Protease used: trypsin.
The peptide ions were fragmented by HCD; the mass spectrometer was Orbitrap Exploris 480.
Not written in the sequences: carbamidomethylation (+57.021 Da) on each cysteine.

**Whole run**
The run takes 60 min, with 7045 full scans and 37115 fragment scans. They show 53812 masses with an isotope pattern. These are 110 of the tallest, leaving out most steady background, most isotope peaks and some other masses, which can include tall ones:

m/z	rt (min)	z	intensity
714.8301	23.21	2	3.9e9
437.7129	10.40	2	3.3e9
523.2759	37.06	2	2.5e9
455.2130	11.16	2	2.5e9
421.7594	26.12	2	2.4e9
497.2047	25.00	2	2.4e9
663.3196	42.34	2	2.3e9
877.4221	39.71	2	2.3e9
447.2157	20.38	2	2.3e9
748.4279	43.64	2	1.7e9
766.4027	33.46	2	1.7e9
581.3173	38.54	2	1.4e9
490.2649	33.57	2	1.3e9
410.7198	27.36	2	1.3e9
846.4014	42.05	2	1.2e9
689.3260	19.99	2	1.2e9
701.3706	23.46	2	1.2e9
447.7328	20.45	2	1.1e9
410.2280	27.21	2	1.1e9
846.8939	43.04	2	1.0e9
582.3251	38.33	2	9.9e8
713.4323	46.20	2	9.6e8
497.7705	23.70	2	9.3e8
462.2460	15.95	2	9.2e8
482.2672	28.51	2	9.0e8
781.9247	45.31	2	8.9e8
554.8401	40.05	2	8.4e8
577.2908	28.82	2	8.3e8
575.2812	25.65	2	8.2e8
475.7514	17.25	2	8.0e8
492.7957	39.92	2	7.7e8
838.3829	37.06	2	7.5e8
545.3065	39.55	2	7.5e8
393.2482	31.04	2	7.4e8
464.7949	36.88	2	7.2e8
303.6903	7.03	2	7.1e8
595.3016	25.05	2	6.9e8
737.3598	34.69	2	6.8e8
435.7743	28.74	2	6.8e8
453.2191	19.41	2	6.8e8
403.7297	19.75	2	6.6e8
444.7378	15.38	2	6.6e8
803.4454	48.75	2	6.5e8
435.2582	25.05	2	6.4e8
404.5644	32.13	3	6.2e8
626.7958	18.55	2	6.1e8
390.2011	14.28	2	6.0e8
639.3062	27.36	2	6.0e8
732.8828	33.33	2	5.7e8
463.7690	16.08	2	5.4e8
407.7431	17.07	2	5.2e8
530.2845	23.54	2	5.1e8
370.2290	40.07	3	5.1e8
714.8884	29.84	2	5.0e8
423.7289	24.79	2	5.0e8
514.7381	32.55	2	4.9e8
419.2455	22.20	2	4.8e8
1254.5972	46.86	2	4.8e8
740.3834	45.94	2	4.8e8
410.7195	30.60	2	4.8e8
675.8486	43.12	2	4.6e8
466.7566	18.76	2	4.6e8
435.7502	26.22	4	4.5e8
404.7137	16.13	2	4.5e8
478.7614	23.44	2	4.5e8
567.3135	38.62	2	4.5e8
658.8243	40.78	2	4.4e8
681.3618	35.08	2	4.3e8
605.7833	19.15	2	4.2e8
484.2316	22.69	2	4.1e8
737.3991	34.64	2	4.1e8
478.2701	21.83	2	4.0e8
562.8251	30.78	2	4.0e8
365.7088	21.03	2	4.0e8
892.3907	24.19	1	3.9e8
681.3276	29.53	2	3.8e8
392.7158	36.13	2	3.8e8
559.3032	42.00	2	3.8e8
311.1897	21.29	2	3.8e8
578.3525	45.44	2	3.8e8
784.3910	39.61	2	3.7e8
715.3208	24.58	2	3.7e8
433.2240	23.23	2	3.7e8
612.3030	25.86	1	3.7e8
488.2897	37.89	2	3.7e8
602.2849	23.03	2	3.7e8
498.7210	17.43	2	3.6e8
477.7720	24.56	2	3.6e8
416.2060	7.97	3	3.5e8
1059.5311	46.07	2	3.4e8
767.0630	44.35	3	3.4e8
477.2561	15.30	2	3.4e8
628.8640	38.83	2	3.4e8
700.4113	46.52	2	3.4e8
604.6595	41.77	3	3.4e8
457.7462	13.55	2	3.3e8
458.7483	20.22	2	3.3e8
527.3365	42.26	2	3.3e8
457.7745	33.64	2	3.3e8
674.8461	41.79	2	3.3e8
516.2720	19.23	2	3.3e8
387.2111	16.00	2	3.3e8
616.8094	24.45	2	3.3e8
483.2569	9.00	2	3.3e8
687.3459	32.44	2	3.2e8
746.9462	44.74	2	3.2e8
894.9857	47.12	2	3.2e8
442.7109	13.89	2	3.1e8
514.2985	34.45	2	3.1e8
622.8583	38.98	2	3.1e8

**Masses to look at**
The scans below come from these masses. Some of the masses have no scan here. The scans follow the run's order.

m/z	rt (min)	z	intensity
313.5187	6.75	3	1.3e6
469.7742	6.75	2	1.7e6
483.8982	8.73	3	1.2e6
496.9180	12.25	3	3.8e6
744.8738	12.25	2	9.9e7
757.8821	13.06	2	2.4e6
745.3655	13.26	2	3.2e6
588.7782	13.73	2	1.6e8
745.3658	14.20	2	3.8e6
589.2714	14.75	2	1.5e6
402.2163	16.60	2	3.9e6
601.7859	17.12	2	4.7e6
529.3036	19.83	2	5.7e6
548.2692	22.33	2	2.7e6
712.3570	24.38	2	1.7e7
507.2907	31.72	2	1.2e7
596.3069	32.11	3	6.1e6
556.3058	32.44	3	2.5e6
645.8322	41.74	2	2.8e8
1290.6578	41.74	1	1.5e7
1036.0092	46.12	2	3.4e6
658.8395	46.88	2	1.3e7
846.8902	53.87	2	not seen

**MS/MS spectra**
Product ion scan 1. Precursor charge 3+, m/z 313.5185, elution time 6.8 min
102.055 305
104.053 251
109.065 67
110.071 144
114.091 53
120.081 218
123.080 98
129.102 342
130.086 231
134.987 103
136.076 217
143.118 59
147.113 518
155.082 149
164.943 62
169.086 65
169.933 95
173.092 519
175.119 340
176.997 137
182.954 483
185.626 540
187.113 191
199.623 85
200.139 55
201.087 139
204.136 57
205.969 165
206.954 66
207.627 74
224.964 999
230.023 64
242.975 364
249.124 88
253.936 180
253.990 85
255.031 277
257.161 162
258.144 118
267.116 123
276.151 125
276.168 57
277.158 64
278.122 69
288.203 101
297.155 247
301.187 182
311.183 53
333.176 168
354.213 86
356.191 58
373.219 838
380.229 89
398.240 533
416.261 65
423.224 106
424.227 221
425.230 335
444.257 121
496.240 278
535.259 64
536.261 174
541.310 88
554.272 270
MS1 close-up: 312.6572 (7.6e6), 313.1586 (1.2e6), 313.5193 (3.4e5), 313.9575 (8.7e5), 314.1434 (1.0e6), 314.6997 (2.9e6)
Best hit: KATPPAPTR
Assignment confidence: 0.99
Alternative assignments: -
Peaks accounted for:
102.055 305 ?
104.053 251 ?
109.065 67 ?
110.071 144 ?
114.091 53 ?
120.081 218 ?
123.080 98 ?
129.102 342 ?
130.086 231 ?
134.987 103 ?
136.076 217 ?
143.118 59 ?
147.113 518 ?
155.082 149 ?
164.943 62 ?
169.086 65 ?
169.933 95 ?
173.092 519 ?
175.119 340 y1
176.997 137 ?
182.954 483 ?
185.626 540 ?
187.113 191 y3^2
199.623 85 b4^2
200.139 55 b2
201.087 139 ?
204.136 57 ?
205.969 165 ?
206.954 66 ?
207.627 74 ?
224.964 999 ?
230.023 64 ?
242.975 364 ?
249.124 88 ?
253.936 180 ?
253.990 85 ?
255.031 277 ?
257.161 162 ?
258.144 118 ?
267.116 123 ?
276.151 125 ?
276.168 57 y2
277.158 64 ?
278.122 69 ?
288.203 101 ?
297.155 247 ?
301.187 182 b3
311.183 53 ?
333.176 168 ?
354.213 86 ?
356.191 58 y3-NH3
373.219 838 y3
380.229 89 b4-H2O
398.240 533 b4
416.261 65 ?
423.224 106 ?
424.227 221 ?
425.230 335 ?
444.257 121 y4
496.240 278 ?
535.259 64 ?
536.261 174 ?
541.310 88 y5
554.272 270 ?

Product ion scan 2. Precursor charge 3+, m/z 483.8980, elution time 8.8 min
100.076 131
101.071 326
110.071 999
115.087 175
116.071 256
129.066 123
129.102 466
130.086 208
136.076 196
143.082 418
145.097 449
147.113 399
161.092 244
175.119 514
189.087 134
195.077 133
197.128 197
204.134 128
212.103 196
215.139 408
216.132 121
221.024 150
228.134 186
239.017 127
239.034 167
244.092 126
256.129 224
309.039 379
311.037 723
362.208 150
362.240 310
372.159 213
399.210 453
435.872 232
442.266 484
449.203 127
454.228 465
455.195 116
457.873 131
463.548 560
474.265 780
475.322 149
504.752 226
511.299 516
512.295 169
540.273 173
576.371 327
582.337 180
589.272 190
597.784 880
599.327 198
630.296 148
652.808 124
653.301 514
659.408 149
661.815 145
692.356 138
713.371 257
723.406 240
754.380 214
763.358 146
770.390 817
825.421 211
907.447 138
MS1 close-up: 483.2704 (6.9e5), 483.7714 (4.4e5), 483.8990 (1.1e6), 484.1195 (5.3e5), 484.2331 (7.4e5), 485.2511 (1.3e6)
Best hit: [+26.0157]-TQDATHGNSLSHR
Assignment confidence: 0.80
Alternative assignments: -
Peaks accounted for:
100.076 131 a1
101.071 326 imm. Q
110.071 999 imm. H
115.087 175 ?
116.071 256 ?
129.066 123 ?
129.102 466 ?
130.086 208 ?
136.076 196 ?
143.082 418 ?
145.097 449 ?
147.113 399 ?
161.092 244 ?
175.119 514 y1
189.087 134 ?
195.077 133 ?
197.128 197 ?
204.134 128 ?
212.103 196 ?
215.139 408 ?
216.132 121 ?
221.024 150 ?
228.134 186 a2
239.017 127 ?
239.034 167 ?
244.092 126 ?
256.129 224 b2
309.039 379 ?
311.037 723 ?
362.208 150 ?
362.240 310 ?
372.159 213 ?
399.210 453 y3
435.872 232 ?
442.266 484 ?
449.203 127 ?
454.228 465 y8^2
455.195 116 ?
457.873 131 ?
463.548 560 ?
474.265 780 ?
475.322 149 ?
504.752 226 y9^2
511.299 516 ?
512.295 169 y4
540.273 173 y10^2
576.371 327 ?
582.337 180 ?
589.272 190 y11-NH3^2
597.784 880 y11^2
599.327 198 y5
630.296 148 ?
652.808 124 y12-H2O^2
653.301 514 y12-NH3^2
659.408 149 ?
661.815 145 y12^2
692.356 138 ?
713.371 257 y6
723.406 240 ?
754.380 214 ?
763.358 146 ?
770.390 817 y7
825.421 211 ?
907.447 138 y8

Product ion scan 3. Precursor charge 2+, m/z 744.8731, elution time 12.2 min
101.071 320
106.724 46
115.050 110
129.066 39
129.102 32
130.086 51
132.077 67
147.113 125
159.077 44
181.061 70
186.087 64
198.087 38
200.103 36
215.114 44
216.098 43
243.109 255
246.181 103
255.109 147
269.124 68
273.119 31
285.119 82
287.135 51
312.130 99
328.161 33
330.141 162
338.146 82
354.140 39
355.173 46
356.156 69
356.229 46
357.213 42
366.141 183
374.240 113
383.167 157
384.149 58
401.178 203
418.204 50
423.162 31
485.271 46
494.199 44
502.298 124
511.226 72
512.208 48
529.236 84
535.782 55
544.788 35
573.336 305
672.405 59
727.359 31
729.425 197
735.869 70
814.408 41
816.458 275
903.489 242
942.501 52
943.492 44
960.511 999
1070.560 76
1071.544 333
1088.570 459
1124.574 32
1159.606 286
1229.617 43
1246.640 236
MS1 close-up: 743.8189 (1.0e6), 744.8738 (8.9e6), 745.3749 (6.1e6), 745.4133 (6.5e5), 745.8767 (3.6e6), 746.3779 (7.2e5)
Best hit: GGQSAQGSSGVAQQVK
Assignment confidence: 0.99
Alternative assignments: -
Peaks accounted for:
101.071 320 imm. Q
106.724 46 ?
115.050 110 b2
129.066 39 ?
129.102 32 y1-H2O
130.086 51 y1-NH3
132.077 67 ?
147.113 125 y1
159.077 44 internal SA
181.061 70 ?
186.087 64 internal GQ
198.087 38 internal QS-H2O
200.103 36 internal AQ
215.114 44 a3
216.098 43 internal QS
243.109 255 b3
246.181 103 y2
255.109 147 internal GQS-H2O
269.124 68 internal QSA-H2O
273.119 31 internal GQS
285.119 82 ?
287.135 51 internal QSA
312.130 99 b4-H2O
328.161 33 internal AQQ
330.141 162 b4
338.146 82 ?
354.140 39 ?
355.173 46 ?
356.156 69 ?
356.229 46 y3-H2O
357.213 42 y3-NH3
366.141 183 ?
374.240 113 y3
383.167 157 b5-H2O
384.149 58 b5-NH3
401.178 203 b5
418.204 50 ?
423.162 31 ?
485.271 46 y4-NH3
494.199 44 ?
502.298 124 y4
511.226 72 b6-H2O
512.208 48 b6-NH3
529.236 84 b6
535.782 55 y11-H2O^2
544.788 35 y11^2
573.336 305 y5
672.405 59 y6
727.359 31 ?
729.425 197 y7
735.869 70 precursor-H2O^2
814.408 41 ?
816.458 275 y8
903.489 242 y9
942.501 52 y10-H2O
943.492 44 y10-NH3
960.511 999 y10
1070.560 76 y11-H2O
1071.544 333 y11-NH3
1088.570 459 y11
1124.574 32 ?
1159.606 286 y12
1229.617 43 y13-NH3
1246.640 236 y13

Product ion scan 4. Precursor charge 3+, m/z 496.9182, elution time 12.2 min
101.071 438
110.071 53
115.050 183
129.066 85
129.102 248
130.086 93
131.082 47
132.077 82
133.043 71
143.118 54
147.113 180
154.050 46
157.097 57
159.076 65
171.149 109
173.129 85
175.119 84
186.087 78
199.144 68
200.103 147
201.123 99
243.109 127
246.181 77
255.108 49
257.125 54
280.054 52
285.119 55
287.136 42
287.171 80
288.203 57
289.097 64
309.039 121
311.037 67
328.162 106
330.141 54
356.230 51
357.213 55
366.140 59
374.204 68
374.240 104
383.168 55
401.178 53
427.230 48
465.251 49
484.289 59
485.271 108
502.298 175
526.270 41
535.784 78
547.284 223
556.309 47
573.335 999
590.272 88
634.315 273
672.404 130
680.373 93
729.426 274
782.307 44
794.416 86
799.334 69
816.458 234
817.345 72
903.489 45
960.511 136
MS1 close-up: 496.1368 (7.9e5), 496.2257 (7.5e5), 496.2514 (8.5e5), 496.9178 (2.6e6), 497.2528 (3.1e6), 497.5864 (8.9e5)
Same neutral mass as scan 3, at another charge and at about the same time. Recurring here: scan 3's y3, y4, y5, y6, y7, y8, y9 and y10.
Best hit: GGQSAQGSSGVAQQVK
Assignment confidence: 0.99
Alternative assignments: -
Peaks accounted for:
101.071 438 imm. Q
110.071 53 ?
115.050 183 b2
129.066 85 ?
129.102 248 y1-H2O
130.086 93 y1-NH3
131.082 47 internal SA-CO
132.077 82 ?
133.043 71 ?
143.118 54 ?
147.113 180 y1
154.050 46 ?
157.097 57 internal GV
159.076 65 internal SA
171.149 109 ?
173.129 85 ?
175.119 84 ?
186.087 78 internal GQ
199.144 68 ?
200.103 147 internal AQ
201.123 99 ?
243.109 127 b3
246.181 77 y2
255.108 49 ?
257.125 54 internal QQ
280.054 52 ?
285.119 55 ?
287.136 42 internal QSA
287.171 80 y5^2
288.203 57 ?
289.097 64 ?
309.039 121 ?
311.037 67 ?
328.162 106 internal AQQ
330.141 54 b4
356.230 51 y3-H2O
357.213 55 y3-NH3
366.140 59 ?
374.204 68 ?
374.240 104 y3
383.168 55 b5-H2O
401.178 53 b5
427.230 48 internal VAQQ
465.251 49 ?
484.289 59 y4-H2O
485.271 108 y4-NH3
502.298 175 y4
526.270 41 ?
535.784 78 y11-H2O^2
547.284 223 ?
556.309 47 y5-NH3
573.335 999 y5
590.272 88 ?
634.315 273 ?
672.404 130 y6
680.373 93 ?
729.426 274 y7
782.307 44 ?
794.416 86 ?
799.334 69 b10-H2O
816.458 234 y8
817.345 72 b10
903.489 45 y9
960.511 136 y10

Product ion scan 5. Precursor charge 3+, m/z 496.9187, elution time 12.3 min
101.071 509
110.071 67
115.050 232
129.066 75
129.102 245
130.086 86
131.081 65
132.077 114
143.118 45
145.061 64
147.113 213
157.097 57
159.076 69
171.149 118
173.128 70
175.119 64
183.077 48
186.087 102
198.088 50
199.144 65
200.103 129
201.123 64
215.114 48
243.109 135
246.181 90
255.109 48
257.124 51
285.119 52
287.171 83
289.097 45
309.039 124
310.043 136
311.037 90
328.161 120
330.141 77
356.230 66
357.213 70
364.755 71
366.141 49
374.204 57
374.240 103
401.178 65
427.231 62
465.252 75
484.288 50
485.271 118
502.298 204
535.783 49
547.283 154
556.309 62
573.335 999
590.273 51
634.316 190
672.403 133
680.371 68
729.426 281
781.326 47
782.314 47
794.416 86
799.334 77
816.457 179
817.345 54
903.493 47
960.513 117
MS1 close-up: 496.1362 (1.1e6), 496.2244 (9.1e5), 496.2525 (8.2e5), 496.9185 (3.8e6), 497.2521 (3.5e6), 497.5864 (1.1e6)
The same precursor as scan 4 and at about the same time. Shared peaks include scan 4's y4, y5, y5^2, y6, y7, y8, y9 and y10.
Best hit: GGQSAQGSSGVAQQVK
Assignment confidence: 0.99
Alternative assignments: -
Peaks accounted for:
101.071 509 imm. Q
110.071 67 ?
115.050 232 b2
129.066 75 ?
129.102 245 y1-H2O
130.086 86 y1-NH3
131.081 65 internal SA-CO
132.077 114 ?
143.118 45 ?
145.061 64 internal GS
147.113 213 y1
157.097 57 internal GV
159.076 69 internal SA
171.149 118 ?
173.128 70 ?
175.119 64 ?
183.077 48 ?
186.087 102 internal GQ
198.088 50 ?
199.144 65 ?
200.103 129 internal AQ
201.123 64 ?
215.114 48 a3
243.109 135 b3
246.181 90 y2
255.109 48 ?
257.124 51 internal QQ
285.119 52 ?
287.171 83 y5^2
289.097 45 ?
309.039 124 ?
310.043 136 ?
311.037 90 ?
328.161 120 internal AQQ
330.141 77 b4
356.230 66 y3-H2O
357.213 70 y3-NH3
364.755 71 ?
366.141 49 ?
374.204 57 ?
374.240 103 y3
401.178 65 b5
427.231 62 internal VAQQ
465.252 75 ?
484.288 50 y4-H2O
485.271 118 y4-NH3
502.298 204 y4
535.783 49 y11-H2O^2
547.283 154 ?
556.309 62 y5-NH3
573.335 999 y5
590.273 51 ?
634.316 190 ?
672.403 133 y6
680.371 68 ?
729.426 281 y7
781.326 47 ?
782.314 47 ?
794.416 86 ?
799.334 77 b10-H2O
816.457 179 y8
817.345 54 b10
903.493 47 y9
960.513 117 y10

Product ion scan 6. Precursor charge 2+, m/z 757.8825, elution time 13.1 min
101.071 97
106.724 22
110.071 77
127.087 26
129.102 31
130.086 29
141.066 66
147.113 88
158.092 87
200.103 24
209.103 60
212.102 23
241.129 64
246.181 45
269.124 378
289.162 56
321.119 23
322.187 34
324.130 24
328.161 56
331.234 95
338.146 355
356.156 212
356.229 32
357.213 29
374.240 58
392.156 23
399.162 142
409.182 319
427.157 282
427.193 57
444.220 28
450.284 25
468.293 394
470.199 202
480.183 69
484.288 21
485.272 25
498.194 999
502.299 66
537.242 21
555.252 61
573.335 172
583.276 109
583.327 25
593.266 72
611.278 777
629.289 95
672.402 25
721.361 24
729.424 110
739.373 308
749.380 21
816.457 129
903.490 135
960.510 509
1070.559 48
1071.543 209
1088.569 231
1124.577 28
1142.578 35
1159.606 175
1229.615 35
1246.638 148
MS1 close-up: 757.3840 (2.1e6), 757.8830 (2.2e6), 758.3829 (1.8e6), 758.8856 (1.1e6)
Compared with scan 5, the neutral mass is about 26.02 Da heavier. Shared peaks include scan 5's y3, y4, y5, y6, y7, y8, y9 and y10. Moved by the same mass: scan 5's b2 to 141.066, b3 to 269.124, b4 to 356.156, b5 to 427.193.
Best hit: [+26.0157]-GGQSAQGSSGVAQQVK
Assignment confidence: 0.90
Alternative assignments: -
Peaks accounted for:
101.071 97 imm. Q
106.724 22 ?
110.071 77 ?
127.087 26 ?
129.102 31 y1-H2O
130.086 29 y1-NH3
141.066 66 b2
147.113 88 y1
158.092 87 ?
200.103 24 internal AQ
209.103 60 ?
212.102 23 ?
241.129 64 a3
246.181 45 y2
269.124 378 b3
289.162 56 ?
321.119 23 ?
322.187 34 ?
324.130 24 ?
328.161 56 a4
331.234 95 ?
338.146 355 b4-H2O
356.156 212 b4
356.229 32 y3-H2O
357.213 29 y3-NH3
374.240 58 y3
392.156 23 ?
399.162 142 ?
409.182 319 b5-H2O
427.157 282 ?
427.193 57 b5
444.220 28 ?
450.284 25 ?
468.293 394 ?
470.199 202 ?
480.183 69 ?
484.288 21 y4-H2O
485.272 25 y4-NH3
498.194 999 ?
502.299 66 y4
537.242 21 b6-H2O
555.252 61 b6
573.335 172 y5
583.276 109 ?
583.327 25 ?
593.266 72 ?
611.278 777 ?
629.289 95 ?
672.402 25 y6
721.361 24 ?
729.424 110 y7
739.373 308 ?
749.380 21 ?
816.457 129 y8
903.490 135 y9
960.510 509 y10
1070.559 48 y11-H2O
1071.543 209 y11-NH3
1088.569 231 y11
1124.577 28 ?
1142.578 35 y12-NH3
1159.606 175 y12
1229.615 35 y13-NH3
1246.638 148 y13

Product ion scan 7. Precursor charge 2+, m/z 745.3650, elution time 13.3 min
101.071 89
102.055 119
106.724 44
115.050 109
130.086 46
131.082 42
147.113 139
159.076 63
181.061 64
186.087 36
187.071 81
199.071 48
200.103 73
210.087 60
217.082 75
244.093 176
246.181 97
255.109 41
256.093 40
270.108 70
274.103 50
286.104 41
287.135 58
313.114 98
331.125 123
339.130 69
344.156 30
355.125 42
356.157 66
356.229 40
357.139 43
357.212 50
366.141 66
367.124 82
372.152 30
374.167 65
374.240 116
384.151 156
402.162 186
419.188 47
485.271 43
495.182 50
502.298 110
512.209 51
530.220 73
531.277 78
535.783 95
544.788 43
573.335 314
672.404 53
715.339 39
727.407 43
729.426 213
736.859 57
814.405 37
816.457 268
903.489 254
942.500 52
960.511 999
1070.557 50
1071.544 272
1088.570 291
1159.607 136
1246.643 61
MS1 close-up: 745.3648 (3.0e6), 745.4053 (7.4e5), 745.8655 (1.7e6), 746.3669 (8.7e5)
Relative to scan 5, the neutral mass is about 0.98 Da heavier. The peaks in common include that scan's y3, y4, y5, y6, y7, y8, y9 and y10. Shifted by that mass: that scan's b3 to 244.093, b4 to 331.125, b5 to 402.162.
Best hit: GGQ[+0.9840]SAQGSSGVAQQVK
Assignment confidence: 0.98
Alternative assignments: -
Peaks accounted for:
101.071 89 imm. Q
102.055 119 ?
106.724 44 ?
115.050 109 b2
130.086 46 y1-NH3
131.082 42 internal SA-CO
147.113 139 y1
159.076 63 internal SA
181.061 64 ?
186.087 36 internal QG
187.071 81 internal GQ[+0.9840]
199.071 48 internal Q[+0.9840]S-H2O
200.103 73 internal AQ
210.087 60 ?
217.082 75 internal Q[+0.9840]S
244.093 176 b3
246.181 97 y2
255.109 41 ?
256.093 40 internal GQ[+0.9840]S-H2O
270.108 70 ?
274.103 50 internal GQ[+0.9840]S
286.104 41 ?
287.135 58 internal SAQ
313.114 98 b4-H2O
331.125 123 b4
339.130 69 ?
344.156 30 internal SAQG
355.125 42 ?
356.157 66 ?
356.229 40 y3-H2O
357.139 43 ?
357.212 50 y3-NH3
366.141 66 ?
367.124 82 ?
372.152 30 ?
374.167 65 a5
374.240 116 y3
384.151 156 b5-H2O
402.162 186 b5
419.188 47 ?
485.271 43 y4-NH3
495.182 50 ?
502.298 110 y4
512.209 51 b6-H2O
530.220 73 b6
531.277 78 ?
535.783 95 y11-H2O^2
544.788 43 y11^2
573.335 314 y5
672.404 53 y6
715.339 39 ?
727.407 43 ?
729.426 213 y7
736.859 57 precursor-NH3^2
814.405 37 ?
816.457 268 y8
903.489 254 y9
942.500 52 y10-H2O
960.511 999 y10
1070.557 50 y11-H2O
1071.544 272 y11-NH3
1088.570 291 y11
1159.607 136 y12
1246.643 61 y13

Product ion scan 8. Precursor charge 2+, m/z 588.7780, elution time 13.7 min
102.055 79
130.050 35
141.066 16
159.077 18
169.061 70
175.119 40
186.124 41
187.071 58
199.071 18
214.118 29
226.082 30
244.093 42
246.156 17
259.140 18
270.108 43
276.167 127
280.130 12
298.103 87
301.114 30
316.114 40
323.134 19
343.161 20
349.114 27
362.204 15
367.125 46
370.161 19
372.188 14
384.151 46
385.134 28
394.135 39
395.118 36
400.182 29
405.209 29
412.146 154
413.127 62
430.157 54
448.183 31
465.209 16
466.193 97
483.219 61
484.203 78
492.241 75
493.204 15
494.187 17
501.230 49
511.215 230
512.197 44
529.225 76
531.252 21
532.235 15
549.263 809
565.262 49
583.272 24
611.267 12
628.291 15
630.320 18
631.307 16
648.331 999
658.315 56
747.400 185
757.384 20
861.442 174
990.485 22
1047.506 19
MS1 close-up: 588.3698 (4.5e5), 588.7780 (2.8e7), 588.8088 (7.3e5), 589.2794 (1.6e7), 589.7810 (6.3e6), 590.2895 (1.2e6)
Best hit: EGENVVGSETR
Assignment confidence: 0.99
Alternative assignments: -
Peaks accounted for:
102.055 79 a1
130.050 35 ?
141.066 16 ?
159.077 18 a2
169.061 70 b2-H2O
175.119 40 y1
186.124 41 internal NV-CO
187.071 58 b2
199.071 18 ?
214.118 29 internal NV
226.082 30 internal EN-H2O
244.093 42 internal EN
246.156 17 ?
259.140 18 y2-NH3
270.108 43 ?
276.167 127 y2
280.130 12 ?
298.103 87 b3-H2O
301.114 30 internal GEN
316.114 40 b3
323.134 19 ?
343.161 20 internal ENV
349.114 27 ?
362.204 15 ?
367.125 46 ?
370.161 19 ?
372.188 14 ?
384.151 46 ?
385.134 28 ?
394.135 39 ?
395.118 36 ?
400.182 29 internal GENV
405.209 29 y3
412.146 154 b4-H2O
413.127 62 b4-NH3
430.157 54 b4
448.183 31 ?
465.209 16 ?
466.193 97 ?
483.219 61 ?
484.203 78 ?
492.241 75 y4
493.204 15 ?
494.187 17 ?
501.230 49 a5
511.215 230 b5-H2O
512.197 44 b5-NH3
529.225 76 b5
531.252 21 y5-H2O
532.235 15 y5-NH3
549.263 809 y5
565.262 49 ?
583.272 24 ?
611.267 12 b6-NH3
628.291 15 b6
630.320 18 y6-H2O
631.307 16 y6-NH3
648.331 999 y6
658.315 56 ?
747.400 185 y7
757.384 20 ?
861.442 174 y8
990.485 22 y9
1047.506 19 y10

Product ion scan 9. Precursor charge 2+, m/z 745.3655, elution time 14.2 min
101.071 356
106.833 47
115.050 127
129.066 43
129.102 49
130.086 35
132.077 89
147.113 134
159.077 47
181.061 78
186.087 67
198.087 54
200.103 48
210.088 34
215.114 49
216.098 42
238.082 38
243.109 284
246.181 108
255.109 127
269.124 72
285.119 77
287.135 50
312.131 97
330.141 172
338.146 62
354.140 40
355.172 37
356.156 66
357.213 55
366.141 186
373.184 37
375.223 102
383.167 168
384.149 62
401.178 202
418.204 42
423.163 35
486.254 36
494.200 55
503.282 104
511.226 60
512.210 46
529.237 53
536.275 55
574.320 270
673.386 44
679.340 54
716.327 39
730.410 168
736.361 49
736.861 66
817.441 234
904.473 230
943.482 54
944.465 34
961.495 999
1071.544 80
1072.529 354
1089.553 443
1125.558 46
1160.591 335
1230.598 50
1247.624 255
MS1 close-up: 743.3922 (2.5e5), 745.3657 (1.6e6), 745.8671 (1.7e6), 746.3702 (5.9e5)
The same precursor as scan 7. A modification may sit on another residue here, which would move the fragments between the two sites. Shared peaks include scan 7's b2, y1 and y2.
Best hit: GGQSAQGSSGVAQQ[+0.9840]VK
Assignment confidence: 0.98
Alternative assignments: -
Peaks accounted for:
101.071 356 imm. Q
106.833 47 ?
115.050 127 b2
129.066 43 ?
129.102 49 y1-H2O
130.086 35 y1-NH3
132.077 89 ?
147.113 134 y1
159.077 47 internal SA
181.061 78 ?
186.087 67 internal GQ
198.087 54 internal QS-H2O
200.103 48 internal AQ
210.088 34 ?
215.114 49 a3
216.098 42 internal QS
238.082 38 ?
243.109 284 b3
246.181 108 y2
255.109 127 ?
269.124 72 internal QSA-H2O
285.119 77 ?
287.135 50 internal QSA
312.131 97 b4-H2O
330.141 172 b4
338.146 62 ?
354.140 40 ?
355.172 37 ?
356.156 66 ?
357.213 55 y3-H2O
366.141 186 ?
373.184 37 a5
375.223 102 y3
383.167 168 b5-H2O
384.149 62 b5-NH3
401.178 202 b5
418.204 42 ?
423.163 35 ?
486.254 36 y4-NH3
494.200 55 ?
503.282 104 y4
511.226 60 b6-H2O
512.210 46 b6-NH3
529.237 53 b6
536.275 55 y11-H2O^2
574.320 270 y5
673.386 44 y6
679.340 54 y14-H2O^2
716.327 39 ?
730.410 168 y7
736.361 49 precursor-H2O^2
736.861 66 precursor-H2O^2 isotope
817.441 234 y8
904.473 230 y9
943.482 54 y10-H2O
944.465 34 y10-NH3
961.495 999 y10
1071.544 80 y11-H2O
1072.529 354 y11-NH3
1089.553 443 y11
1125.558 46 ?
1160.591 335 y12
1230.598 50 y13-NH3
1247.624 255 y13

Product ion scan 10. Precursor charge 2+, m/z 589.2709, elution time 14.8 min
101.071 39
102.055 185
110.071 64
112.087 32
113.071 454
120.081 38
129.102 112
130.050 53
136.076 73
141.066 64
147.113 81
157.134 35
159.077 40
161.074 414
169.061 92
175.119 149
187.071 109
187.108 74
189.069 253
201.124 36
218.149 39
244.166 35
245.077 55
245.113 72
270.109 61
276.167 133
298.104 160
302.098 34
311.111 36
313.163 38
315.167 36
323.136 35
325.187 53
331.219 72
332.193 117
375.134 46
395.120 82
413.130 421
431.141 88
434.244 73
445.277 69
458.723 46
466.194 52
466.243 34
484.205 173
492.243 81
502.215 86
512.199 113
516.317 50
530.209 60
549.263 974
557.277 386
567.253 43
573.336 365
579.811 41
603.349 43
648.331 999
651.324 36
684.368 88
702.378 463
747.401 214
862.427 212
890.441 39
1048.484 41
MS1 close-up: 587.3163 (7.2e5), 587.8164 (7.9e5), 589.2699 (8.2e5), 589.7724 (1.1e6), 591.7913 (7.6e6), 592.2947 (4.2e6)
Against scan 8, this peptide measures about 0.99 Da heavier. Shared peaks include scan 8's b2, y1, y2, y4, y5, y6 and y7. Moved by the same mass: scan 8's b4 to 431.141, b5 to 530.209, y8 to 862.427, y10 to 1048.484.
Best hit: EGEN[+0.9840]VVGSETR
Assignment confidence: 0.99
Alternative assignments: -
Peaks accounted for:
101.071 39 ?
102.055 185 a1
110.071 64 ?
112.087 32 imm. R-NH3
113.071 454 ?
120.081 38 ?
129.102 112 ?
130.050 53 ?
136.076 73 ?
141.066 64 ?
147.113 81 ?
157.134 35 ?
159.077 40 a2
161.074 414 ?
169.061 92 b2-H2O
175.119 149 y1
187.071 109 b2
187.108 74 ?
189.069 253 ?
201.124 36 ?
218.149 39 ?
244.166 35 ?
245.077 55 internal EN[+0.9840]
245.113 72 ?
270.109 61 ?
276.167 133 y2
298.104 160 b3-H2O
302.098 34 internal GEN[+0.9840]
311.111 36 ?
313.163 38 ?
315.167 36 ?
323.136 35 ?
325.187 53 ?
331.219 72 ?
332.193 117 ?
375.134 46 ?
395.120 82 ?
413.130 421 b4-H2O
431.141 88 b4
434.244 73 ?
445.277 69 ?
458.723 46 ?
466.194 52 ?
466.243 34 ?
484.205 173 ?
492.243 81 y4
502.215 86 a5
512.199 113 b5-H2O
516.317 50 ?
530.209 60 b5
549.263 974 y5
557.277 386 ?
567.253 43 ?
573.336 365 ?
579.811 41 ?
603.349 43 ?
648.331 999 y6
651.324 36 ?
684.368 88 ?
702.378 463 ?
747.401 214 y7
862.427 212 y8
890.441 39 ?
1048.484 41 y10

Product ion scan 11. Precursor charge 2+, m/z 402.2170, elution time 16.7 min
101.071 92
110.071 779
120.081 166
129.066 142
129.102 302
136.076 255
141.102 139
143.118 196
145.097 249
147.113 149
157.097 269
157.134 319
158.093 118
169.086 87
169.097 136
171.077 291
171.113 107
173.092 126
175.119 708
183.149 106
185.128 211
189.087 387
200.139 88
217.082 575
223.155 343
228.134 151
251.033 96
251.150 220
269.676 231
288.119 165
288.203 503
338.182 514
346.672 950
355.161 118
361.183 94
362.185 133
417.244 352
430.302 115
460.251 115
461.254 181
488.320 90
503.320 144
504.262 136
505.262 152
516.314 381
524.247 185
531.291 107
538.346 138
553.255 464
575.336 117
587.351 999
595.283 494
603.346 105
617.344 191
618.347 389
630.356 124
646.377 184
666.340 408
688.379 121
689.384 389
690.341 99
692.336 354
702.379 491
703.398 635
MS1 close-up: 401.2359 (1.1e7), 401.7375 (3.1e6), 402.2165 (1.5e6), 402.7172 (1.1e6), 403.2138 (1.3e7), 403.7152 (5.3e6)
Best hit: TDAVELR
Assignment confidence: 0.99
Alternative assignments: -
Peaks accounted for:
101.071 92 ?
110.071 779 ?
120.081 166 ?
129.066 142 ?
129.102 302 ?
136.076 255 ?
141.102 139 ?
143.118 196 ?
145.097 249 ?
147.113 149 ?
157.097 269 ?
157.134 319 ?
158.093 118 y1-NH3
169.086 87 ?
169.097 136 ?
171.077 291 ?
171.113 107 ?
173.092 126 ?
175.119 708 y1
183.149 106 ?
185.128 211 ?
189.087 387 a2
200.139 88 ?
217.082 575 b2
223.155 343 ?
228.134 151 ?
251.033 96 ?
251.150 220 ?
269.676 231 ?
288.119 165 b3
288.203 503 y2
338.182 514 ?
346.672 950 ?
355.161 118 ?
361.183 94 ?
362.185 133 ?
417.244 352 y3
430.302 115 ?
460.251 115 ?
461.254 181 ?
488.320 90 ?
503.320 144 ?
504.262 136 ?
505.262 152 ?
516.314 381 y4
524.247 185 ?
531.291 107 ?
538.346 138 ?
553.255 464 ?
575.336 117 ?
587.351 999 y5
595.283 494 ?
603.346 105 ?
617.344 191 ?
618.347 389 ?
630.356 124 ?
646.377 184 ?
666.340 408 ?
688.379 121 ?
689.384 389 ?
690.341 99 ?
692.336 354 ?
702.379 491 y6
703.398 635 ?

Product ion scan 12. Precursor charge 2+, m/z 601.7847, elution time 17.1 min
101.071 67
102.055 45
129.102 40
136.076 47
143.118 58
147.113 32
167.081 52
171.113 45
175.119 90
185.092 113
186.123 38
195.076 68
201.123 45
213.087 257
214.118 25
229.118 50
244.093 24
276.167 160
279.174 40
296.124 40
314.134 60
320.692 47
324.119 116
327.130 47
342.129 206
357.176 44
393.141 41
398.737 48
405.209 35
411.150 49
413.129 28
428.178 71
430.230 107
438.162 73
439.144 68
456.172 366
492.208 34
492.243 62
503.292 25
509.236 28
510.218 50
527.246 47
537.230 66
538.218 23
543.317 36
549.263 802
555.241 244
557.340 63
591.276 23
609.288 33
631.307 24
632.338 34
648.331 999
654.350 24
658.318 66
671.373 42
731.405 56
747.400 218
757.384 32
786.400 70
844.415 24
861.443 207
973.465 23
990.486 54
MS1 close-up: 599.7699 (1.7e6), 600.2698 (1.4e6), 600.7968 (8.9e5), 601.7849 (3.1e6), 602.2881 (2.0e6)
Against scan 8, the neutral mass is about 26.01 Da heavier. The peaks in common include scan 8's y2, y3, y4, y5, y6, y7, y8 and y9. Shifted by that mass: that scan's b2 to 213.087, b3 to 342.129, b4 to 456.172, b5 to 555.241.
Best hit: [+26.0157]-EGENVVGSETR
Assignment confidence: 0.80
Alternative assignments: -
Peaks accounted for:
101.071 67 ?
102.055 45 imm. E
129.102 40 ?
136.076 47 ?
143.118 58 ?
147.113 32 ?
167.081 52 ?
171.113 45 ?
175.119 90 y1
185.092 113 a2
186.123 38 internal NV-CO
195.076 68 b2-H2O
201.123 45 ?
213.087 257 b2
214.118 25 internal NV
229.118 50 ?
244.093 24 internal EN
276.167 160 y2
279.174 40 ?
296.124 40 ?
314.134 60 a3
320.692 47 ?
324.119 116 b3-H2O
327.130 47 ?
342.129 206 b3
357.176 44 ?
393.141 41 ?
398.737 48 ?
405.209 35 y3
411.150 49 ?
413.129 28 ?
428.178 71 a4
430.230 107 ?
438.162 73 b4-H2O
439.144 68 b4-NH3
456.172 366 b4
492.208 34 ?
492.243 62 y4
503.292 25 ?
509.236 28 ?
510.218 50 ?
527.246 47 a5
537.230 66 b5-H2O
538.218 23 b5-NH3
543.317 36 ?
549.263 802 y5
555.241 244 b5
557.340 63 ?
591.276 23 ?
609.288 33 ?
631.307 24 y6-NH3
632.338 34 ?
648.331 999 y6
654.350 24 ?
658.318 66 ?
671.373 42 ?
731.405 56 ?
747.400 218 y7
757.384 32 ?
786.400 70 ?
844.415 24 y8-NH3
861.443 207 y8
973.465 23 y9-NH3
990.486 54 y9

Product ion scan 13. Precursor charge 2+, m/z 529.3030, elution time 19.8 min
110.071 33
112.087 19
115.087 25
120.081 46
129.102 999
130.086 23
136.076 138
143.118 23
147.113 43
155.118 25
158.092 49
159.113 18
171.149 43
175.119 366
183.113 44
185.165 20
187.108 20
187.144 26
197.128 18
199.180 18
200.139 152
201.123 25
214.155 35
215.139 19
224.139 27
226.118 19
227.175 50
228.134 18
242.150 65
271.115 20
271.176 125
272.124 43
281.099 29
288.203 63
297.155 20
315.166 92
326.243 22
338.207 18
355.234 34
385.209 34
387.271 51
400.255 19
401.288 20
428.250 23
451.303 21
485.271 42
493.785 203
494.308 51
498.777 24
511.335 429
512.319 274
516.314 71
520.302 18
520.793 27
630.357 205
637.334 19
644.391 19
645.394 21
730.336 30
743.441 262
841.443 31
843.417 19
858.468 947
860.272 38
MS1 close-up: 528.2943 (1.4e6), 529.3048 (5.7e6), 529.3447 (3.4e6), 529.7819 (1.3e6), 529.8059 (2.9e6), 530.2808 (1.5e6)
Best hit: AKDLNEVIR
Assignment confidence: 0.99
Alternative assignments: -
Peaks accounted for:
110.071 33 ?
112.087 19 imm. R-NH3
115.087 25 ?
120.081 46 ?
129.102 999 ?
130.086 23 ?
136.076 138 ?
143.118 23 ?
147.113 43 ?
155.118 25 ?
158.092 49 y1-NH3
159.113 18 ?
171.149 43 ?
175.119 366 y1
183.113 44 b2-NH3
185.165 20 ?
187.108 20 ?
187.144 26 ?
197.128 18 ?
199.180 18 ?
200.139 152 b2
201.123 25 ?
214.155 35 ?
215.139 19 ?
224.139 27 ?
226.118 19 ?
227.175 50 ?
228.134 18 internal LN
242.150 65 ?
271.115 20 ?
271.176 125 y2-NH3
272.124 43 ?
281.099 29 ?
288.203 63 y2
297.155 20 b3-H2O
315.166 92 b3
326.243 22 ?
338.207 18 ?
355.234 34 ?
385.209 34 ?
387.271 51 y3
400.255 19 a4
401.288 20 ?
428.250 23 b4
451.303 21 ?
485.271 42 y8-NH3^2
493.785 203 y8^2
494.308 51 ?
498.777 24 ?
511.335 429 ?
512.319 274 ?
516.314 71 y4
520.302 18 precursor-H2O^2
520.793 27 precursor-NH3^2
630.357 205 y5
637.334 19 ?
644.391 19 ?
645.394 21 ?
730.336 30 ?
743.441 262 y6
841.443 31 y7-NH3
843.417 19 ?
858.468 947 y7
860.272 38 ?

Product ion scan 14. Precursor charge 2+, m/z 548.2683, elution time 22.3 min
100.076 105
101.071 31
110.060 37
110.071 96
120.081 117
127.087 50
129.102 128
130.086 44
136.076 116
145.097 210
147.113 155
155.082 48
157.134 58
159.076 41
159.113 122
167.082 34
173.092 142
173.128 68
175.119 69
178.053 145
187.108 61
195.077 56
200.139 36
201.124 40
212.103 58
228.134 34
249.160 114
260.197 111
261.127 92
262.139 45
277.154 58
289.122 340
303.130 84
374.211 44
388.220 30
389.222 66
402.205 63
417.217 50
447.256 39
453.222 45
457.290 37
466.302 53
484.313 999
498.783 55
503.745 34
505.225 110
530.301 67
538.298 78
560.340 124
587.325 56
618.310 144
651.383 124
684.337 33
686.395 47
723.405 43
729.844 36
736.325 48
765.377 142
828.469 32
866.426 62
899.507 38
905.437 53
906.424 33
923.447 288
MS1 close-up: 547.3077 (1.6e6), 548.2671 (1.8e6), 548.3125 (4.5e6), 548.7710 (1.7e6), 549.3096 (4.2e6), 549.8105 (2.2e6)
Best hit: ATGTFLNEDK
Assignment confidence: 0.99
Alternative assignments: -
Peaks accounted for:
100.076 105 ?
101.071 31 ?
110.060 37 ?
110.071 96 ?
120.081 117 imm. F
127.087 50 ?
129.102 128 y1-H2O
130.086 44 y1-NH3
136.076 116 ?
145.097 210 a2
147.113 155 y1
155.082 48 b2-H2O
157.134 58 ?
159.076 41 ?
159.113 122 ?
167.082 34 ?
173.092 142 b2
173.128 68 ?
175.119 69 ?
178.053 145 ?
187.108 61 ?
195.077 56 ?
200.139 36 ?
201.124 40 ?
212.103 58 b3-H2O
228.134 34 ?
249.160 114 ?
260.197 111 ?
261.127 92 ?
262.139 45 y2
277.154 58 ?
289.122 340 ?
303.130 84 ?
374.211 44 ?
388.220 30 ?
389.222 66 ?
402.205 63 ?
417.217 50 ?
447.256 39 ?
453.222 45 y8-H2O^2
457.290 37 ?
466.302 53 ?
484.313 999 ?
498.783 55 ?
503.745 34 y9-H2O^2
505.225 110 y4
530.301 67 ?
538.298 78 ?
560.340 124 ?
587.325 56 ?
618.310 144 y5
651.383 124 ?
684.337 33 ?
686.395 47 ?
723.405 43 ?
729.844 36 ?
736.325 48 ?
765.377 142 y6
828.469 32 ?
866.426 62 y7
899.507 38 ?
905.437 53 y8-H2O
906.424 33 y8-NH3
923.447 288 y8

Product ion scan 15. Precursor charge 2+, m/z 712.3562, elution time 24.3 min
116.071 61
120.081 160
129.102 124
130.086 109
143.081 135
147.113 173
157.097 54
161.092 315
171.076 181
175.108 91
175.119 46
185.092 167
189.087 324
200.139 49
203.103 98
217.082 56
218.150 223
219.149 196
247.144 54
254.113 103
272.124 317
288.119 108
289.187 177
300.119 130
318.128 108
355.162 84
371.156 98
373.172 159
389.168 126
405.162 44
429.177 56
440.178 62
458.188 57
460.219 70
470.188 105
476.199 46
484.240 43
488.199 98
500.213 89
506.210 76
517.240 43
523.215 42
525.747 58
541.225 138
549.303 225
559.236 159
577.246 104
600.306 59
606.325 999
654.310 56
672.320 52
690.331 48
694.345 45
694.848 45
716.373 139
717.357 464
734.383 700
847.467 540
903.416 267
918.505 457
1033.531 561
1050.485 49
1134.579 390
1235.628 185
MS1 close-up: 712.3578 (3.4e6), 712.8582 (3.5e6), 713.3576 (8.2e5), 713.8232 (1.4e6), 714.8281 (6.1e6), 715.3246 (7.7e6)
Best hit: TSTTDAIQGPYAAK
Assignment confidence: 0.99
Alternative assignments: -
Peaks accounted for:
116.071 61 ?
120.081 160 ?
129.102 124 y1-H2O
130.086 109 y1-NH3
143.081 135 internal AA
147.113 173 y1
157.097 54 ?
161.092 315 a2
171.076 181 b2-H2O
175.108 91 internal TT-CO
175.119 46 ?
185.092 167 internal TT-H2O
189.087 324 b2
200.139 49 y2-H2O
203.103 98 internal TT
217.082 56 internal TD
218.150 223 y2
219.149 196 ?
247.144 54 ?
254.113 103 ?
272.124 317 b3-H2O
288.119 108 internal TDA
289.187 177 y3
300.119 130 internal TTD-H2O
318.128 108 internal TTD
355.162 84 ?
371.156 98 ?
373.172 159 b4-H2O
389.168 126 internal TTDA
405.162 44 internal STTD
429.177 56 ?
440.178 62 ?
458.188 57 ?
460.219 70 ?
470.188 105 ?
476.199 46 ?
484.240 43 ?
488.199 98 b5-H2O
500.213 89 ?
506.210 76 b5
517.240 43 ?
523.215 42 ?
525.747 58 ?
541.225 138 ?
549.303 225 y5
559.236 159 b6-H2O
577.246 104 b6
600.306 59 ?
606.325 999 y6
654.310 56 ?
672.320 52 b7-H2O
690.331 48 b7
694.345 45 ?
694.848 45 ?
716.373 139 ?
717.357 464 y7-NH3
734.383 700 y7
847.467 540 y8
903.416 267 ?
918.505 457 y9
1033.531 561 y10
1050.485 49 ?
1134.579 390 y11
1235.628 185 y12

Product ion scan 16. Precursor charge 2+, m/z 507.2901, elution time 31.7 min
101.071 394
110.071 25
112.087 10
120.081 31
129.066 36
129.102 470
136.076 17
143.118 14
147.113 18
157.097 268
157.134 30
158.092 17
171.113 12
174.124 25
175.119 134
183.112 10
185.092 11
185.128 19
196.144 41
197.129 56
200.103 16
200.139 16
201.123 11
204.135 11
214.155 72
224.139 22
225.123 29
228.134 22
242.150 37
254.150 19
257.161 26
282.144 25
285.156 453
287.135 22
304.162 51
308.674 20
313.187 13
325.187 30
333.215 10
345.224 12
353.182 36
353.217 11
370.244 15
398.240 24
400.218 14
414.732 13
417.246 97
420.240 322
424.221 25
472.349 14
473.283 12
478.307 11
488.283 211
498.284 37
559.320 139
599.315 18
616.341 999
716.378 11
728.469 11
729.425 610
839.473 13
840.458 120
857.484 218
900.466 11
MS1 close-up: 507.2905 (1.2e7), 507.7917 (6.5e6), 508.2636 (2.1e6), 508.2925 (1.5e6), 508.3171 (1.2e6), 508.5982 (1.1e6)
Best hit: GVQLGAALER
Assignment confidence: 0.99
Alternative assignments: -
Peaks accounted for:
101.071 394 imm. Q
110.071 25 ?
112.087 10 imm. R-NH3
120.081 31 ?
129.066 36 internal GA
129.102 470 a2
136.076 17 ?
143.118 14 internal LG-CO
147.113 18 ?
157.097 268 b2
157.134 30 internal AL-CO
158.092 17 y1-NH3
171.113 12 internal LG
174.124 25 ?
175.119 134 y1
183.112 10 ?
185.092 11 ?
185.128 19 internal AL
196.144 41 ?
197.129 56 ?
200.103 16 internal GAA
200.139 16 internal VQ-CO
201.123 11 ?
204.135 11 ?
214.155 72 internal QL-CO
224.139 22 ?
225.123 29 ?
228.134 22 internal VQ
242.150 37 internal QL
254.150 19 ?
257.161 26 a3
282.144 25 ?
285.156 453 b3
287.135 22 y2-NH3
304.162 51 y2
308.674 20 y6^2
313.187 13 internal LGAA
325.187 30 ?
333.215 10 ?
345.224 12 ?
353.182 36 ?
353.217 11 ?
370.244 15 a4
398.240 24 b4
400.218 14 y3-NH3
414.732 13 ?
417.246 97 y3
420.240 322 y8-H2O^2
424.221 25 ?
472.349 14 ?
473.283 12 ?
478.307 11 ?
488.283 211 y4
498.284 37 precursor-H2O^2
559.320 139 y5
599.315 18 y6-NH3
616.341 999 y6
716.378 11 ?
728.469 11 ?
729.425 610 y7
839.473 13 ?
840.458 120 y8-NH3
857.484 218 y8
900.466 11 ?

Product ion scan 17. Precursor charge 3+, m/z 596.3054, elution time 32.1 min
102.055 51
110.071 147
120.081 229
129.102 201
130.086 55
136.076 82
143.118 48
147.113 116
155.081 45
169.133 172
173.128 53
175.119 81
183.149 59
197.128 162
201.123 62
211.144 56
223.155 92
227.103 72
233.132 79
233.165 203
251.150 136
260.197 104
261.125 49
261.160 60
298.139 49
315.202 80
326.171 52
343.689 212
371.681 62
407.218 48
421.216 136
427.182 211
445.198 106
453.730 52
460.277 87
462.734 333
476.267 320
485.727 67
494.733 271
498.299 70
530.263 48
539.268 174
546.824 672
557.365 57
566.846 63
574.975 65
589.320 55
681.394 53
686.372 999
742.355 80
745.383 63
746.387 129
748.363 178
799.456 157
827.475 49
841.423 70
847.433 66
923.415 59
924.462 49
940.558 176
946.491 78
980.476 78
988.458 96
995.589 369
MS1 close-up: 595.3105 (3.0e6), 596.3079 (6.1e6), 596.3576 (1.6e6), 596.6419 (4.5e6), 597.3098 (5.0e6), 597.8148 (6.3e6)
Best hit: M[+15.9949]KHTVEVM[+15.9949]IPEAEIK
Assignment confidence: 0.99
Alternative assignments: -
Peaks accounted for:
102.055 51 imm. E
110.071 147 imm. H
120.081 229 ?
129.102 201 y1-H2O
130.086 55 y1-NH3
136.076 82 ?
143.118 48 ?
147.113 116 y1
155.081 45 ?
169.133 172 ?
173.128 53 ?
175.119 81 ?
183.149 59 ?
197.128 162 ?
201.123 62 ?
211.144 56 ?
223.155 92 ?
227.103 72 ?
233.132 79 ?
233.165 203 ?
251.150 136 ?
260.197 104 y2
261.125 49 ?
261.160 60 ?
298.139 49 internal PEA
315.202 80 ?
326.171 52 ?
343.689 212 y6^2
371.681 62 b6^2
407.218 48 ?
421.216 136 b7^2
427.182 211 internal PEAE
445.198 106 ?
453.730 52 ?
460.277 87 y4
462.734 333 ?
476.267 320 ?
485.727 67 b8-H2O^2
494.733 271 b8^2
498.299 70 ?
530.263 48 ?
539.268 174 ?
546.824 672 ?
557.365 57 ?
566.846 63 ?
574.975 65 precursor-CH4SO^3
589.320 55 y5
681.394 53 ?
686.372 999 y6
742.355 80 b6
745.383 63 ?
746.387 129 ?
748.363 178 ?
799.456 157 y7
827.475 49 ?
841.423 70 b7
847.433 66 ?
923.415 59 ?
924.462 49 b8-CH4SO
940.558 176 ?
946.491 78 y8
980.476 78 ?
988.458 96 b8
995.589 369 ?

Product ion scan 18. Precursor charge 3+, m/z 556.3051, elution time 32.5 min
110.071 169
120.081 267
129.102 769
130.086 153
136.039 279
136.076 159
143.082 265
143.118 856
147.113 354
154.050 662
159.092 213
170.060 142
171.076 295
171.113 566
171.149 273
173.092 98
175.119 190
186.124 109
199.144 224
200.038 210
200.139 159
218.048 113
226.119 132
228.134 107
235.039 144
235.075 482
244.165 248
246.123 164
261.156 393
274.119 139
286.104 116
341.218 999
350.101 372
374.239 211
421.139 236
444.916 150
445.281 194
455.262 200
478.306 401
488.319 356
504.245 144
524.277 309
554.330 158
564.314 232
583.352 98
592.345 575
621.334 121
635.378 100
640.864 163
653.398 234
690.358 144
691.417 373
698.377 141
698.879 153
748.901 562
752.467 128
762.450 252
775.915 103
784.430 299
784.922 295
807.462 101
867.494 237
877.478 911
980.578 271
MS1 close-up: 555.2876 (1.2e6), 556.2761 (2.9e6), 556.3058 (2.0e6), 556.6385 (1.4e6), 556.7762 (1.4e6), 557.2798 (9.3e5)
Best hit: VATDDGKLDVVVNPPK
Assignment confidence: 0.99
Alternative assignments: -
Peaks accounted for:
110.071 169 ?
120.081 267 ?
129.102 769 y1-H2O
130.086 153 y1-NH3
136.039 279 ?
136.076 159 ?
143.082 265 ?
143.118 856 a2
147.113 354 y1
154.050 662 ?
159.092 213 ?
170.060 142 ?
171.076 295 ?
171.113 566 b2
171.149 273 ?
173.092 98 ?
175.119 190 ?
186.124 109 ?
199.144 224 ?
200.038 210 ?
200.139 159 ?
218.048 113 ?
226.119 132 ?
228.134 107 y4^2
235.039 144 ?
235.075 482 ?
244.165 248 y2
246.123 164 ?
261.156 393 ?
274.119 139 ?
286.104 116 ?
341.218 999 y3
350.101 372 ?
374.239 211 ?
421.139 236 ?
444.916 150 ?
445.281 194 ?
455.262 200 y4
478.306 401 ?
488.319 356 ?
504.245 144 ?
524.277 309 ?
554.330 158 y5
564.314 232 ?
583.352 98 y11^2
592.345 575 ?
621.334 121 ?
635.378 100 ?
640.864 163 y12^2
653.398 234 y6
690.358 144 ?
691.417 373 ?
698.377 141 y13^2
698.879 153 y13^2 isotope
748.901 562 y14^2
752.467 128 y7
762.450 252 ?
775.915 103 ?
784.430 299 ?
784.922 295 ?
807.462 101 ?
867.494 237 y8
877.478 911 ?
980.578 271 y9
Another precursor seems to contribute: SM[+15.9949]DAVFALNK [z=2] - 235.075 b2, 261.156 y2, 350.101 b3, 374.239 y3, 421.139 b4, 592.345 y5, 691.417 y6, 762.450 y7, 877.478 y8

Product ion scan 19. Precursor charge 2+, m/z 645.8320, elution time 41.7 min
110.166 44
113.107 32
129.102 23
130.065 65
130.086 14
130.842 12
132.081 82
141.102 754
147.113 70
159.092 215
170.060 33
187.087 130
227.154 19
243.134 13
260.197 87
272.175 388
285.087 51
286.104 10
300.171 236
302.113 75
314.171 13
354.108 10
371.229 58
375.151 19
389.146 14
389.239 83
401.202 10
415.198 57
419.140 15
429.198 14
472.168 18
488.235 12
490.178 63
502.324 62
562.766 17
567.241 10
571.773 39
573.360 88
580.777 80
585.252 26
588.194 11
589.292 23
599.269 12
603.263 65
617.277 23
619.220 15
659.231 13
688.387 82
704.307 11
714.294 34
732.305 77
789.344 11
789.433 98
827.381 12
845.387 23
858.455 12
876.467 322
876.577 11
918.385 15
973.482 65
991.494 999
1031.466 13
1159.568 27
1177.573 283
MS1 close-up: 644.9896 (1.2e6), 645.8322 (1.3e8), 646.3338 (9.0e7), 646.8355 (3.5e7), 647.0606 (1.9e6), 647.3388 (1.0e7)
Best hit: IWDSTDALELK
Assignment confidence: 0.99
Alternative assignments: -
Peaks accounted for:
110.166 44 ?
113.107 32 ?
129.102 23 y1-H2O
130.065 65 ?
130.086 14 y1-NH3
130.842 12 ?
132.081 82 ?
141.102 754 ?
147.113 70 y1
159.092 215 imm. W
170.060 33 ?
187.087 130 ?
227.154 19 ?
243.134 13 internal LE
260.197 87 y2
272.175 388 a2
285.087 51 ?
286.104 10 ?
300.171 236 b2
302.113 75 internal WD
314.171 13 internal ALE
354.108 10 ?
371.229 58 y3-H2O
375.151 19 internal STDA
389.146 14 internal WDS
389.239 83 y3
401.202 10 internal TDAL
415.198 57 b3
419.140 15 internal DSTD
429.198 14 internal DALE
472.168 18 ?
488.235 12 ?
490.178 63 ?
502.324 62 y4
562.766 17 ?
567.241 10 ?
571.773 39 ?
573.360 88 y5
580.777 80 y10-NH3^2
585.252 26 ?
588.194 11 ?
589.292 23 y10^2
599.269 12 ?
603.263 65 ?
617.277 23 ?
619.220 15 ?
659.231 13 ?
688.387 82 y6
704.307 11 ?
714.294 34 ?
732.305 77 ?
789.344 11 b7
789.433 98 y7
827.381 12 ?
845.387 23 ?
858.455 12 y8-H2O
876.467 322 y8
876.577 11 ?
918.385 15 ?
973.482 65 y9-H2O
991.494 999 y9
1031.466 13 b9
1159.568 27 y10-H2O
1177.573 283 y10

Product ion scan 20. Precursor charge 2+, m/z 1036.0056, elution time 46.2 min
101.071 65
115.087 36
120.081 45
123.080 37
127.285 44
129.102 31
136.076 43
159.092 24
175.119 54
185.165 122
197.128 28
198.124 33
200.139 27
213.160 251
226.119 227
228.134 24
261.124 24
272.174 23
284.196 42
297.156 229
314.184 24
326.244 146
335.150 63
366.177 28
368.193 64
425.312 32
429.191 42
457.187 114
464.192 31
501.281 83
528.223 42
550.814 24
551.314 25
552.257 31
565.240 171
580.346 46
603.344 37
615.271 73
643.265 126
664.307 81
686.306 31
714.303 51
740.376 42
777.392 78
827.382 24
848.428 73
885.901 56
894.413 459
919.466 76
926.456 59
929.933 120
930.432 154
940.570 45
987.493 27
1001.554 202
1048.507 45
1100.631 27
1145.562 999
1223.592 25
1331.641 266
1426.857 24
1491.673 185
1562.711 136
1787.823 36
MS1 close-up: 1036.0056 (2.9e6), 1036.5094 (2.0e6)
Best hit: LVAPQACWPEAALVTECR
Assignment confidence: 0.99
Alternative assignments: -
Peaks accounted for:
101.071 65 imm. Q
115.087 36 ?
120.081 45 ?
123.080 37 ?
127.285 44 ?
129.102 31 ?
136.076 43 ?
159.092 24 imm. W
175.119 54 y1
185.165 122 a2
197.128 28 ?
198.124 33 internal PQ-CO
200.139 27 ?
213.160 251 b2
226.119 227 internal PQ
228.134 24 ?
261.124 24 ?
272.174 23 ?
284.196 42 b3
297.156 229 internal APQ
314.184 24 ?
326.244 146 ?
335.150 63 y2
366.177 28 ?
368.193 64 internal APQA
425.312 32 ?
429.191 42 ?
457.187 114 internal PQAC
464.192 31 y3
501.281 83 ?
528.223 42 ?
550.814 24 ?
551.314 25 ?
552.257 31 ?
565.240 171 y4
580.346 46 b6
603.344 37 ?
615.271 73 ?
643.265 126 internal PQACW
664.307 81 y5
686.306 31 ?
714.303 51 ?
740.376 42 b7
777.392 78 y6
827.382 24 ?
848.428 73 y7
885.901 56 y15-NH3^2
894.413 459 y15^2
919.466 76 y8
926.456 59 b8
929.933 120 y16^2
930.432 154 y16^2 isotope
940.570 45 ?
987.493 27 ?
1001.554 202 ?
1048.507 45 y9
1100.631 27 ?
1145.562 999 y10
1223.592 25 b11
1331.641 266 y11
1426.857 24 ?
1491.673 185 y12
1562.711 136 y13
1787.823 36 y15

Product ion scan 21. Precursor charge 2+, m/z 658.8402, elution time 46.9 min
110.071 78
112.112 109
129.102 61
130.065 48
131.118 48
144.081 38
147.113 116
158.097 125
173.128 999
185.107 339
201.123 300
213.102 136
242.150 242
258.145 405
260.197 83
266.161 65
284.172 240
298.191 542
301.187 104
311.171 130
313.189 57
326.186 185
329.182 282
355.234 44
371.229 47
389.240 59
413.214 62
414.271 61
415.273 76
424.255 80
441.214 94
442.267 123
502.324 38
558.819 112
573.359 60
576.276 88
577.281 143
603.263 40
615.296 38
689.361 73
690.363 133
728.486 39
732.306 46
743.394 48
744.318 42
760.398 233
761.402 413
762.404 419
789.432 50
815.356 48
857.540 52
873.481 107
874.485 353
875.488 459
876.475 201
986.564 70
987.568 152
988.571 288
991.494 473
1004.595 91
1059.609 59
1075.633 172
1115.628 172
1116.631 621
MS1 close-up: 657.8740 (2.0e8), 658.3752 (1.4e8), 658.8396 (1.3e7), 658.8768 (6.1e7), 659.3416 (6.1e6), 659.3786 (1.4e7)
Compared with scan 19, the neutral mass is about 26.02 Da heavier. The peaks in common include that scan's y1, y2, y3, y4, y5, y7, y8 and y9. Shifted by that mass: scan 19's b2 to 326.186, b3 to 441.214, b7 to 815.356.
Best hit: [+26.0157]-IWDSTDALELK
Assignment confidence: 0.80
Alternative assignments: -
Peaks accounted for:
110.071 78 ?
112.112 109 a1
129.102 61 y1-H2O
130.065 48 ?
131.118 48 ?
144.081 38 ?
147.113 116 y1
158.097 125 ?
173.128 999 ?
185.107 339 ?
201.123 300 ?
213.102 136 ?
242.150 242 ?
258.145 405 ?
260.197 83 y2
266.161 65 ?
284.172 240 ?
298.191 542 a2
301.187 104 ?
311.171 130 ?
313.189 57 ?
326.186 185 b2
329.182 282 ?
355.234 44 ?
371.229 47 y3-H2O
389.240 59 y3
413.214 62 a3
414.271 61 ?
415.273 76 ?
424.255 80 ?
441.214 94 b3
442.267 123 ?
502.324 38 y4
558.819 112 ?
573.359 60 y5
576.276 88 ?
577.281 143 ?
603.263 40 ?
615.296 38 ?
689.361 73 ?
690.363 133 ?
728.486 39 ?
732.306 46 ?
743.394 48 ?
744.318 42 b6
760.398 233 ?
761.402 413 ?
762.404 419 ?
789.432 50 y7
815.356 48 b7
857.540 52 ?
873.481 107 ?
874.485 353 ?
875.488 459 ?
876.475 201 y8
986.564 70 ?
987.568 152 ?
988.571 288 ?
991.494 473 y9
1004.595 91 ?
1059.609 59 ?
1075.633 172 ?
1115.628 172 ?
1116.631 621 ?

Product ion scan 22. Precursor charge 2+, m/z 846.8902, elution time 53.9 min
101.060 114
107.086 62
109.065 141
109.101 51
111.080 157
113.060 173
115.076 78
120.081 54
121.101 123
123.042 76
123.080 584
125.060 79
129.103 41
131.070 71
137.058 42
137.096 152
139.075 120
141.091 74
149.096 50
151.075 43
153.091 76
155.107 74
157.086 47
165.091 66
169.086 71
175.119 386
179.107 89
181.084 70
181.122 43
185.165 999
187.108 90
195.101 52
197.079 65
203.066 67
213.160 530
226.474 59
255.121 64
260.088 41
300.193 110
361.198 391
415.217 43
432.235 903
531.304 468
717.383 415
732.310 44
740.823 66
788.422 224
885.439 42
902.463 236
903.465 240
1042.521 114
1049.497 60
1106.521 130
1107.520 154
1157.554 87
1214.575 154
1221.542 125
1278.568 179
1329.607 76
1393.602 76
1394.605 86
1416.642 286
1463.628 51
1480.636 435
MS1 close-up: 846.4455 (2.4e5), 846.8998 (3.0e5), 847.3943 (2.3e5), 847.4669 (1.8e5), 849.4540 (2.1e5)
Best hit: not identified
Some peaks fit a peptide that may have been co-isolated: IVSDGNGM[+15.9949]NAWVAWR [z=2] - 175.119 y1, 213.160 b2, 300.193 b3, 361.198 y2, 415.217 b4, 432.235 y3, 531.304 y4, 717.383 y5, 788.422 y6, 902.463 y7, 1049.497 y8, 1106.521 y9

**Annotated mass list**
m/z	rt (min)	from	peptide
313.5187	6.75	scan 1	KATPPAPTR
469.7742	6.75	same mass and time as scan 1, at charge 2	KATPPAPTR
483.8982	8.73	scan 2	[+26.0157]-TQDATHGNSLSHR (uncertain)
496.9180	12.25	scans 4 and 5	GGQSAQGSSGVAQQVK
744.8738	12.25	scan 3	GGQSAQGSSGVAQQVK
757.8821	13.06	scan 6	[+26.0157]-GGQSAQGSSGVAQQVK
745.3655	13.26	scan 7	GGQ[+0.9840]SAQGSSGVAQQVK
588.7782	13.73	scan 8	EGENVVGSETR
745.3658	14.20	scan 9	GGQSAQGSSGVAQQ[+0.9840]VK
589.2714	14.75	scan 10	EGEN[+0.9840]VVGSETR
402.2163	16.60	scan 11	TDAVELR
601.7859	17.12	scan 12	[+26.0157]-EGENVVGSETR (uncertain)
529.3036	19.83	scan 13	AKDLNEVIR
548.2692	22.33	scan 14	ATGTFLNEDK
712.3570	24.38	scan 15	TSTTDAIQGPYAAK
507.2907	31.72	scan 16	GVQLGAALER
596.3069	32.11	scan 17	M[+15.9949]KHTVEVM[+15.9949]IPEAEIK
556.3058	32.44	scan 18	VATDDGKLDVVVNPPK
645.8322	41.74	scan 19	IWDSTDALELK
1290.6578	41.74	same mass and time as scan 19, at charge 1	IWDSTDALELK
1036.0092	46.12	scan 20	LVAPQACWPEAALVTECR
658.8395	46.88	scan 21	[+26.0157]-IWDSTDALELK (uncertain)
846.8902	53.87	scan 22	unknown